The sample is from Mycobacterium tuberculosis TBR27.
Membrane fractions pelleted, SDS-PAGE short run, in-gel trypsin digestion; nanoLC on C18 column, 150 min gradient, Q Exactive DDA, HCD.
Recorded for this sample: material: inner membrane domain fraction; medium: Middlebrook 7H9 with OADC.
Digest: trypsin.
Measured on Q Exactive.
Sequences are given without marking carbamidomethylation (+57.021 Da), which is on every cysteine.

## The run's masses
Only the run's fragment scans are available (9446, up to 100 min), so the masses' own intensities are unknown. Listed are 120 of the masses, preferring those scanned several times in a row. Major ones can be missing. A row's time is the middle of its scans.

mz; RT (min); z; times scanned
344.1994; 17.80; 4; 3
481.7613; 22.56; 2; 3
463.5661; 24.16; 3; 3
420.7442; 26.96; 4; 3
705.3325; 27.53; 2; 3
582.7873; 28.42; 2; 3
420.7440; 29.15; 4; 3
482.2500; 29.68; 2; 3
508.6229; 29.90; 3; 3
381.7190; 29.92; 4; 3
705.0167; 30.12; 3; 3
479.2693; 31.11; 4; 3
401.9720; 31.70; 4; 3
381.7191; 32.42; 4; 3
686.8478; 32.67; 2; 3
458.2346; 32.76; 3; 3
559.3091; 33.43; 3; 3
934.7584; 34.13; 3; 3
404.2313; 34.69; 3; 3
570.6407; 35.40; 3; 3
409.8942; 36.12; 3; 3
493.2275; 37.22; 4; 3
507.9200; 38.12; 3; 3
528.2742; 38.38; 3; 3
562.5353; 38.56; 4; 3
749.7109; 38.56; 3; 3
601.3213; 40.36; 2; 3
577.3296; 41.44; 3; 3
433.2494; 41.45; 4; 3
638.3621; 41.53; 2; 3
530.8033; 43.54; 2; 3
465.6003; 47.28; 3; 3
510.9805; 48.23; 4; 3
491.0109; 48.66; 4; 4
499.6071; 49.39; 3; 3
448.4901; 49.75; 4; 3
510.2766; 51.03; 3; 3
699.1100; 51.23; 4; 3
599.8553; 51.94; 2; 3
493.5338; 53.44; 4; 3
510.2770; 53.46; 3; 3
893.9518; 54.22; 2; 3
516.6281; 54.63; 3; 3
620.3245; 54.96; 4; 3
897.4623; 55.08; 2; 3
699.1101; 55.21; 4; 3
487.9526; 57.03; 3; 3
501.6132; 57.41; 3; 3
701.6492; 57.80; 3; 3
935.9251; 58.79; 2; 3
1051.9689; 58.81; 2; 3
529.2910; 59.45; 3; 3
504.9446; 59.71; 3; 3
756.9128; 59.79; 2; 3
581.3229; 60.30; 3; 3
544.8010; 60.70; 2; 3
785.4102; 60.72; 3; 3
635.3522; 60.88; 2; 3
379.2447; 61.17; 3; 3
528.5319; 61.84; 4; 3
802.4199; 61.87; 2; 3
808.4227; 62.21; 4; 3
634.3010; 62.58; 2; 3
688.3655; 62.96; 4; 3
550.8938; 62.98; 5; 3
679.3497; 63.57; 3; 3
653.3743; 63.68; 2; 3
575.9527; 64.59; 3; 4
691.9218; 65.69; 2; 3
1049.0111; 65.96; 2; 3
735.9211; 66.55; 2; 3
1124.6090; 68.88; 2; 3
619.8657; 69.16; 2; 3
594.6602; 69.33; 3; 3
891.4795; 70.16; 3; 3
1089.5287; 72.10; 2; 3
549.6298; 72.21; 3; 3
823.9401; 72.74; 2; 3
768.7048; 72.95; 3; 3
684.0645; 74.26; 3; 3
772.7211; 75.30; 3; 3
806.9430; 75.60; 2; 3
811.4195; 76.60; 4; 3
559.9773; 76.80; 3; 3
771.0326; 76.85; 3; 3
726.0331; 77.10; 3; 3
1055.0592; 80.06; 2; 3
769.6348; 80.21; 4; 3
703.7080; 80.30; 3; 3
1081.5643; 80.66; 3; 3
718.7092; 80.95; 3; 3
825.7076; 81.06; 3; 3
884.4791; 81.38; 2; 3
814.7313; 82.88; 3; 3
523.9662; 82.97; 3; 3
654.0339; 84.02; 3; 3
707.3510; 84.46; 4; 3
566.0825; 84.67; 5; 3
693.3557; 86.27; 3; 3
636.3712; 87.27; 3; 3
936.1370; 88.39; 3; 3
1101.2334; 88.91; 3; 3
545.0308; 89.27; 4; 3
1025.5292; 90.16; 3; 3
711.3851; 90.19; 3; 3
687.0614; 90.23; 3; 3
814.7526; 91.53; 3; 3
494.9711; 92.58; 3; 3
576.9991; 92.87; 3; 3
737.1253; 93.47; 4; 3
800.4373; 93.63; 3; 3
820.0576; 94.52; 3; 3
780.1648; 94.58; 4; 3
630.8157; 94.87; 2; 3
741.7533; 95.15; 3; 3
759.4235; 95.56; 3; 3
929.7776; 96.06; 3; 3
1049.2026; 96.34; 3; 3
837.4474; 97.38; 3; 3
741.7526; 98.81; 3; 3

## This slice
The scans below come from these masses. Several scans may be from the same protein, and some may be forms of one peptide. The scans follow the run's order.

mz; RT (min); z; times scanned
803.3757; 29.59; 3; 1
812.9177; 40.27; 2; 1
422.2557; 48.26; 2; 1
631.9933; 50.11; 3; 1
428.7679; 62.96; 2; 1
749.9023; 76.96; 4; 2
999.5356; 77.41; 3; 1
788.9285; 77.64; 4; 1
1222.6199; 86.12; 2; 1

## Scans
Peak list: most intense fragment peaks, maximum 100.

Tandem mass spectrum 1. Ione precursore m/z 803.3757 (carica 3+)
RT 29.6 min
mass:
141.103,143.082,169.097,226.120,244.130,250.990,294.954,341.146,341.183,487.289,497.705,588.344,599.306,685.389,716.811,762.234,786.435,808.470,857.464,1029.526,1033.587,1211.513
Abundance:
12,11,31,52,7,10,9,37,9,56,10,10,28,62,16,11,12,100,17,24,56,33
Ion assignments: 141.103 PA-CO internal | 143.082 b2 | 169.097 PA internal | 226.120 QP internal | 244.130 AAT internal | 341.146 PAGD internal | 341.183 PATA internal | 487.289 y5 | 497.705 b10-H2O^2+ | 588.344 y6 | 599.306 y13^2+ | 685.389 y7 | 786.435 y8 | 857.464 y9 | 1029.526 y11 | 1211.513 b12
Ranked matches:
#1 AAATAENHMDAQPAGDATPTPATAK (prob. 90%)
From: Putative mutator protein MutT4 (mutT4, P9WIX7)

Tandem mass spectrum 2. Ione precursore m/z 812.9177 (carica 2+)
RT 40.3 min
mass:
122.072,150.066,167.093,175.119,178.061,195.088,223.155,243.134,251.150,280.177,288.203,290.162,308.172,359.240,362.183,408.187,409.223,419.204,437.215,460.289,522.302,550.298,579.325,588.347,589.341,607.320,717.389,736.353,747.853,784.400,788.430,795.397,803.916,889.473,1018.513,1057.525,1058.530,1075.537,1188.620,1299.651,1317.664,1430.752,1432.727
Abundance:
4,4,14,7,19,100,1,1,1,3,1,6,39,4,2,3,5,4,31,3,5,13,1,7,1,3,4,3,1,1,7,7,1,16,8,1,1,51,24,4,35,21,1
Ion assignments: 167.093 a2 | 175.119 y1 | 195.088 b2 | 223.155 HI-CO internal | 243.134 IE internal | 251.150 HI internal | 280.177 a3 | 288.203 y2 | 290.162 b3-H2O | 308.172 b3 | 359.240 y3 | 409.223 a4 | 437.215 b4 | 460.289 y4 | 522.302 a5 | 550.298 b5 | 579.325 a6 | 588.347 y5 | 589.341 y5 M+1 | 607.320 b6 | 717.389 y6 | 784.400 y14^2+ | 788.430 y7 | 803.916 p-H2O^2+ | 889.473 y8 | 1018.513 y9 | 1057.525 y10-H2O | 1058.530 y10-H2O M+1 | 1075.537 y10 | 1188.620 y11 | 1299.651 y12-H2O | 1317.664 y12 | 1430.752 y13
Ranked matches:
#1 GHIELGETAEQTAIR (prob. 99%)
From: Putative mutator protein MutT4 (mutT4, P9WIX7)

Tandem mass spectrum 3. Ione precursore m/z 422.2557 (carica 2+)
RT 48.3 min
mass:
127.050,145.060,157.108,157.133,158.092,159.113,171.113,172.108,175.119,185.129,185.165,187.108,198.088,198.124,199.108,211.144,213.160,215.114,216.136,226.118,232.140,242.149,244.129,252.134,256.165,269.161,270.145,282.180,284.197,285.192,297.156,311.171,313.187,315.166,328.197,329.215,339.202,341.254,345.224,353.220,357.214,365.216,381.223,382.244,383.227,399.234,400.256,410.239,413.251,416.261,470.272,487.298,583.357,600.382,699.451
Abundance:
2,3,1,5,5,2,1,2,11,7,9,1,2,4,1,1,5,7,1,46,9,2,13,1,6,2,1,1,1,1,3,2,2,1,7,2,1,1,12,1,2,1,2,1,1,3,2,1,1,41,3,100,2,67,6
Ion assignments: 127.050 b2-H2O | 145.060 b2 | 157.108 y1-H2O | 157.133 LA-CO internal | 158.092 y1-NH3 | 159.113 SV-CO internal | 171.113 LG internal | 175.119 y1 | 185.129 LA internal | 185.165 VL-CO internal | 187.108 SV internal | 213.160 VL internal | 215.114 y2-NH3 | 216.136 a3 | 226.118 b3-H2O | 232.140 y2 | 242.149 ALG internal | 244.129 b3 | 256.165 LAA internal | 284.197 VLA internal | 313.187 AALG internal | 328.197 y3-NH3 | 329.215 a4 | 339.202 b4-H2O | 345.224 y3 | 357.214 b4 | 399.234 y4-NH3 | 410.239 b5-H2O | 413.251 p-H2O^2+ | 416.261 y4 | 470.272 y5-NH3 | 487.298 y5 | 583.357 y6-NH3 | 600.382 y6 | 699.451 y7
Ranked matches:
#1 GSVLAALGR (prob. 99%)
From: Putative mutator protein MutT4 (mutT4, P9WIX7)

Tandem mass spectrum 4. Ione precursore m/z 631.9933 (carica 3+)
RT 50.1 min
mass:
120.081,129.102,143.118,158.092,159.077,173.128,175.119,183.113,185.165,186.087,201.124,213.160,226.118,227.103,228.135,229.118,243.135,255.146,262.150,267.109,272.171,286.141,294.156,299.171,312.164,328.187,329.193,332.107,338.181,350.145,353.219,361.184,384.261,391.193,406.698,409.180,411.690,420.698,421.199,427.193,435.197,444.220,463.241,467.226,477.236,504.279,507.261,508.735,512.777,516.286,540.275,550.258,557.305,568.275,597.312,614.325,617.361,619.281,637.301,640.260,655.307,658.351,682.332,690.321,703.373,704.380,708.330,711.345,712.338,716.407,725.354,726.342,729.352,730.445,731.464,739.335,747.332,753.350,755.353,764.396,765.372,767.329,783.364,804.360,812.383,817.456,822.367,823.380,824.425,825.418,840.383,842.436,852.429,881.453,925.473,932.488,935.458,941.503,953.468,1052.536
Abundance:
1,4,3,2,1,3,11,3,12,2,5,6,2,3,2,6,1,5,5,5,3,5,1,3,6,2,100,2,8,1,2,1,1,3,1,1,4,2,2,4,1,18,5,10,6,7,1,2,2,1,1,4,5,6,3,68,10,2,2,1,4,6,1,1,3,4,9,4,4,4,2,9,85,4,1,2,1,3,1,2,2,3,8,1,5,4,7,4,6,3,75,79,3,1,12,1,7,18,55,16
Ion assignments: 158.092 y1-NH3 | 159.077 SA internal | 173.128 a2 | 175.119 y1 | 183.113 b2-H2O | 185.165 LV-CO internal | 186.087 AGG internal | 201.124 b2 | 213.160 LV internal | 228.135 GGL internal | 229.118 ID internal | 255.146 y2-NH3 | 267.109 HE internal | 272.171 y2 | 286.141 IDG internal | 299.171 AGGL internal | 312.164 y3-NH3 | 328.187 VID internal | 329.193 y3 | 338.181 b3 | 411.690 b9-H2O^2+ | 420.698 b9^2+ | 421.199 b9^2+ M+1 | 427.193 y4-NH3 | 444.220 y4 | 467.226 b4 | 477.236 b10^2+ | 540.275 y5-NH3 | 550.258 b5-H2O | 557.305 y5 | 568.275 b5 | 614.325 y6 | 655.307 b6 | 708.330 b7-H2O | 711.345 y7-H2O | 726.342 b7 | 729.352 y7 | 783.364 b8 | 812.383 a9 | 822.367 b9-H2O | 823.380 b9-H2O M+1 | 824.425 y8-H2O | 825.418 y8-H2O M+1 | 840.383 b9 | 842.436 y8 | 925.473 a10 | 935.458 b10-H2O | 941.503 y9 | 953.468 b10 | 1052.536 b11
Ranked matches:
#1 TVHETSAGGLVIDGIDGPR (prob. 99%)
From: Putative mutator protein MutT4 (mutT4, P9WIX7)

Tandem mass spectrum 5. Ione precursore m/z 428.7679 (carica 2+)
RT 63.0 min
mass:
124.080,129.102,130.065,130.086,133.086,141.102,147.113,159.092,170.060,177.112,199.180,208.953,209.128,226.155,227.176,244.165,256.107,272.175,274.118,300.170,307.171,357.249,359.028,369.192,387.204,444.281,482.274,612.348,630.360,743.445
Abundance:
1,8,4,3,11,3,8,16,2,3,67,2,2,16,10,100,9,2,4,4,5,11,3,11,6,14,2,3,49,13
Ion assignments: 129.102 y1-H2O | 130.086 y1-NH3 | 147.113 y1 | 159.092 W immonium | 199.180 a2 | 226.155 y2-H2O | 227.176 b2 | 244.165 y2 | 256.107 WS-H2O internal | 272.175 LW-CO internal | 274.118 WS internal | 300.170 LW internal | 307.171 y5-NH3^2+ | 357.249 y3 | 369.192 LWS-H2O internal | 387.204 LWS internal | 444.281 y4 | 482.274 b4-H2O | 612.348 y5-H2O | 630.360 y5 | 743.445 y6
Ranked matches:
#1 LLWSLPK (prob. 99%)
From: Putative mutator protein MutT4 (mutT4, P9WIX7)

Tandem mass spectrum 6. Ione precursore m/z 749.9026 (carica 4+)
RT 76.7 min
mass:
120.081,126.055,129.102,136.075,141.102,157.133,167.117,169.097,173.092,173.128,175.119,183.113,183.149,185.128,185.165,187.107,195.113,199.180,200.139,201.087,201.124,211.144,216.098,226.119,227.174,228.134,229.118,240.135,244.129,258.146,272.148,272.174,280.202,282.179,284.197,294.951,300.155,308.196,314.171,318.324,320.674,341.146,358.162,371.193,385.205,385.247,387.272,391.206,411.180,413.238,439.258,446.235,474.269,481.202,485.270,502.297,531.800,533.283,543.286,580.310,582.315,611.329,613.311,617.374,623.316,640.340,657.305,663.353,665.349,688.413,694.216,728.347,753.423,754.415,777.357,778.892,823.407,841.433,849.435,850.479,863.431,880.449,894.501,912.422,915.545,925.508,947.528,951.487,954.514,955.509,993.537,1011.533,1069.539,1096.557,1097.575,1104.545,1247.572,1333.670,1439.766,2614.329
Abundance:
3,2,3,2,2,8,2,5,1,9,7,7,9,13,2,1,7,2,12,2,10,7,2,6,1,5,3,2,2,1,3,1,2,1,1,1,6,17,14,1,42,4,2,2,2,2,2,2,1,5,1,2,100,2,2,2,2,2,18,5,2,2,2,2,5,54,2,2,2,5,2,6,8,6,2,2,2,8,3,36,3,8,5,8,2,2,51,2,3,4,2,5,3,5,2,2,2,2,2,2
Ion assignments: 141.102 PA-CO internal | 157.133 a2 | 167.117 b2-H2O | 169.097 PA internal | 173.092 AE-CO internal | 175.119 y1 | 183.149 LP-CO internal | 185.128 b2 | 195.113 PP internal | 199.180 LI-CO internal | 201.087 AE internal | 201.124 EV-CO internal | 211.144 LP internal | 216.098 QS internal | 226.119 GPA internal | 227.174 LI internal | 229.118 EV internal | 240.135 PAA internal | 244.129 DK internal | 272.148 y5^2+ | 272.174 y2 | 282.179 ALP internal | 300.155 AEV internal | 308.196 LPP internal | 314.171 b3 | 320.674 y6^2+ | 341.146 DGPA internal | 358.162 DEL internal | 371.193 AEVA internal | 385.247 a4 | 413.238 b4 | 446.235 y4 | 474.269 y9^2+ | 485.270 DKLQ internal | 502.297 PPLPP internal | 543.286 y5 | 623.316 y6-NH3 | 640.340 y6 | 728.347 b7 | 753.423 y7 | 754.415 y7 M+1 | 841.433 b8 | 849.435 b16^2+ | 850.479 y8 | 947.528 y9 | 954.514 b9 | 1069.539 b10
Ranked matches:
#1 LAEVADELIDKLQSDGPAALPPLPPSSPR (prob. 99%)
From: Putative mutator protein MutT4 (mutT4, P9WIX7)

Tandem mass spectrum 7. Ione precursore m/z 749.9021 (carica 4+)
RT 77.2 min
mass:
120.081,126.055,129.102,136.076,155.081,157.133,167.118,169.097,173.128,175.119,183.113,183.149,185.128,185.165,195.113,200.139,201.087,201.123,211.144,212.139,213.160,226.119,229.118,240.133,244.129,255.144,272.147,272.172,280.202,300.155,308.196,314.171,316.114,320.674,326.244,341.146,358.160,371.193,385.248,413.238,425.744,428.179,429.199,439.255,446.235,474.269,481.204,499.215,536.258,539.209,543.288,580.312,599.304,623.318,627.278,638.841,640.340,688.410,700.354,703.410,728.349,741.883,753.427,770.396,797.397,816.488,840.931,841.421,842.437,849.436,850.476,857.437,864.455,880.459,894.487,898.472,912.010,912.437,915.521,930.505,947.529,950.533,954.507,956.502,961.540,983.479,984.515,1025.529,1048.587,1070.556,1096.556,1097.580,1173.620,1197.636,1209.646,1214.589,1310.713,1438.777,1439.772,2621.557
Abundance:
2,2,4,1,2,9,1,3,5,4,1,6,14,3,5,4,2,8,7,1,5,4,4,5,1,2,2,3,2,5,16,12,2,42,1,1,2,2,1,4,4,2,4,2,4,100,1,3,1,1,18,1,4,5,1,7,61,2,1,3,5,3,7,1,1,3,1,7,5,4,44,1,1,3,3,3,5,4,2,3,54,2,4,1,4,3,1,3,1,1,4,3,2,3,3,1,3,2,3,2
Same precursor as scan 6. Recurring here: that scan's y5, y5^2+, y6, y6^2+, y7, y8, y9 and y9^2+.
Ion assignments: 155.081 GP internal | 157.133 a2 | 167.118 b2-H2O | 169.097 PA internal | 175.119 y1 | 183.149 LP-CO internal | 185.128 b2 | 195.113 PP internal | 201.087 AE internal | 201.123 EV-CO internal | 211.144 LP internal | 226.119 GPA internal | 229.118 EV internal | 240.133 PAA internal | 244.129 DK internal | 255.144 y2-NH3 | 272.147 y5^2+ | 272.172 y2 | 300.155 AEV internal | 308.196 LPP internal | 314.171 b3 | 316.114 ADE internal | 320.674 y6^2+ | 341.146 DGPA internal | 358.160 DEL internal | 371.193 AEVA internal | 385.248 a4 | 413.238 b4 | 425.744 y8^2+ | 429.199 ADEL internal | 446.235 y4 | 474.269 y9^2+ | 543.288 y5 | 599.304 b6 | 623.318 y6-NH3 | 640.340 y6 | 700.354 a7 | 728.349 b7 | 753.427 y7 | 841.421 b8 | 842.437 b8 M+1 | 849.436 b16^2+ | 850.476 y8 | 930.505 y9-NH3 | 947.529 y9 | 954.507 b9 | 1025.529 b20^2+ | 1197.636 b11 | 1310.713 b12 | 1438.777 b13 | 1439.772 b13 M+1
Ranked matches:
#1 LAEVADELIDKLQSDGPAALPPLPPSSPR (prob. 99%)
From: Putative mutator protein MutT4 (mutT4, P9WIX7)

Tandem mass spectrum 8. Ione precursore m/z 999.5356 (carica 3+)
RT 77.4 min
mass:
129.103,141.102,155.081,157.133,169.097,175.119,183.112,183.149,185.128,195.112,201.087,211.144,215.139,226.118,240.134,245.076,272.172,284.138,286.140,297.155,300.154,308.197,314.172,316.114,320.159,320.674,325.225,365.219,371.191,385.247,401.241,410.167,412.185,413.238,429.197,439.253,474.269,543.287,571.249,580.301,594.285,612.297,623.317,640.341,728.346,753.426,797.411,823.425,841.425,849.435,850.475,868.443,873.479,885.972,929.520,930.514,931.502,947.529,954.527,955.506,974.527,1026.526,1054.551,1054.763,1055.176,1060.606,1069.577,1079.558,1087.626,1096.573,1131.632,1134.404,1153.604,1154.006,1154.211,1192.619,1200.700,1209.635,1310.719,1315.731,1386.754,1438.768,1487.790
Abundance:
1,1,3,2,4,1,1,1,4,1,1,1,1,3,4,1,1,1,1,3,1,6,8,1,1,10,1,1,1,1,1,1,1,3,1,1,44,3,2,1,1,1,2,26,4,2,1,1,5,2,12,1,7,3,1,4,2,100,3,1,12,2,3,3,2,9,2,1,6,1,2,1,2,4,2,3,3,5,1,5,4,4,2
Same neutral mass as scan 6, at another charge. Recurring here: that scan's y2, y5, y6, y6^2+, y7, y8, y9 and y9^2+.
Ion assignments: 141.102 PA-CO internal | 155.081 GP internal | 157.133 a2 | 169.097 PA internal | 175.119 y1 | 183.149 LP-CO internal | 185.128 b2 | 195.112 PP internal | 201.087 AE internal | 211.144 LP internal | 226.118 GPA internal | 240.134 PAA internal | 245.076 DE internal | 272.172 y2 | 286.140 VAD internal | 297.155 GPAA internal | 300.154 AEV internal | 308.197 LPP internal | 314.172 b3 | 316.114 ADE internal | 320.674 y6^2+ | 371.191 AEVA internal | 385.247 a4 | 413.238 b4 | 429.197 ADEL internal | 474.269 y9^2+ | 543.287 y5 | 623.317 y6-NH3 | 640.341 y6 | 728.346 b7 | 753.426 y7 | 823.425 b8-H2O | 841.425 b8 | 849.435 b16^2+ | 850.475 y8 | 929.520 y9-H2O | 930.514 y9-NH3 | 931.502 y9-NH3 M+1 | 947.529 y9 | 954.527 b9 | 1060.606 y10 | 1310.719 b12 | 1438.768 b13
Ranked matches:
#1 LAEVADELIDKLQSDGPAALPPLPPSSPR (prob. 99%)
From: Putative mutator protein MutT4 (mutT4, P9WIX7)

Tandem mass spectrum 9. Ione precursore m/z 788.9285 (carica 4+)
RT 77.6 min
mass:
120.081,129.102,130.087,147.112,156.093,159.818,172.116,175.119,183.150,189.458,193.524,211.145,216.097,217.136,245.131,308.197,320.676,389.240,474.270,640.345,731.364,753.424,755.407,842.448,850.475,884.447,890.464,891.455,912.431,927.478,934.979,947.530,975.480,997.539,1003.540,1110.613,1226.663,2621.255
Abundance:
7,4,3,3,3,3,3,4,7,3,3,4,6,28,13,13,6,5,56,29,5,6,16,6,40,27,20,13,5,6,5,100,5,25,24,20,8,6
Relative to scan 8, the neutral mass is about 156.10 Da heavier. Shared peaks include that scan's y1, y6, y6^2+, y7, y8, y9 and y9^2+. Shifted by that mass, divided by the ion's charge: that scan's b7 to 884.447 (b8 here), b8 to 997.539 (b9 here), b9 to 1110.613 (b10 here), b16^2+ to 927.478 (b17^2+ here).
Ion assignments: 175.119 y1 | 183.150 LP-CO internal | 211.145 LP internal | 216.097 QS internal | 308.197 LPP internal | 320.676 y6^2+ | 474.270 y9^2+ | 640.345 y6 | 753.424 y7 | 755.407 b7 | 850.475 y8 | 884.447 b8 | 890.464 b16-NH3^2+ | 927.478 b17^2+ | 947.530 y9 | 997.539 b9 | 1110.613 b10
Ranked matches:
#1 RLAEVADELIDKLQSDGPAALPPLPPSSPR (prob. 90%)
From: Putative mutator protein MutT4 (mutT4, P9WIX7)

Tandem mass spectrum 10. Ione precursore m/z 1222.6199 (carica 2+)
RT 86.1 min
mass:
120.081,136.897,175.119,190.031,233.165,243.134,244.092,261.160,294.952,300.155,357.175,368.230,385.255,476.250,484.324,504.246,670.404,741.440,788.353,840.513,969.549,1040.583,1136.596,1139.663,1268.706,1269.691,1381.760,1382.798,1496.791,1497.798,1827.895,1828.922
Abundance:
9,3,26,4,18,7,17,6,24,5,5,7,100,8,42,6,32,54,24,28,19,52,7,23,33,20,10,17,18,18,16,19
Ion assignments: 120.081 F immonium | 175.119 y1 | 233.165 a2 | 243.134 EL internal | 244.092 GGE internal | 261.160 b2 | 300.155 GEL internal | 357.175 LGGE internal | 368.230 y3-NH3 | 385.255 y3 | 476.250 a5 | 484.324 y4 | 504.246 b5 | 670.404 y5 | 741.440 y6 | 840.513 y7 | 969.549 y8 | 1040.583 y9 | 1139.663 y10 | 1268.706 y11 | 1269.691 y11 M+1 | 1827.895 y16 | 1828.922 y16 M+1
Ranked matches:
#1 FLGGELSDEDLEVAEVAWVPIR (prob. 99%)
From: Putative mutator protein MutT4 (mutT4, P9WIX7)

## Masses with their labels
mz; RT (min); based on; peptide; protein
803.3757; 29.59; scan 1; AAATAENHMDAQPAGDATPTPATAK; mutT4
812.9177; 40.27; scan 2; GHIELGETAEQTAIR; mutT4
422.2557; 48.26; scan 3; GSVLAALGR; mutT4
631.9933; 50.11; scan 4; TVHETSAGGLVIDGIDGPR; mutT4
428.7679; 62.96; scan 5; LLWSLPK; mutT4
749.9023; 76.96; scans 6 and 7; LAEVADELIDKLQSDGPAALPPLPPSSPR; mutT4
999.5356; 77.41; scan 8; LAEVADELIDKLQSDGPAALPPLPPSSPR; mutT4
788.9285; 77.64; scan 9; RLAEVADELIDKLQSDGPAALPPLPPSSPR; mutT4
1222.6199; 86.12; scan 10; FLGGELSDEDLEVAEVAWVPIR; mutT4

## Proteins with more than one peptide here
- Scans 1, 2, 3, 4, 5, 6, 7, 8, 9 and 10: 8 peptides of Putative mutator protein MutT4 (mutT4, P9WIX7). These scans cover residues 21-45, 61-79, 96-117, 127-135, 158-179 and 192-221 of its 248 residues.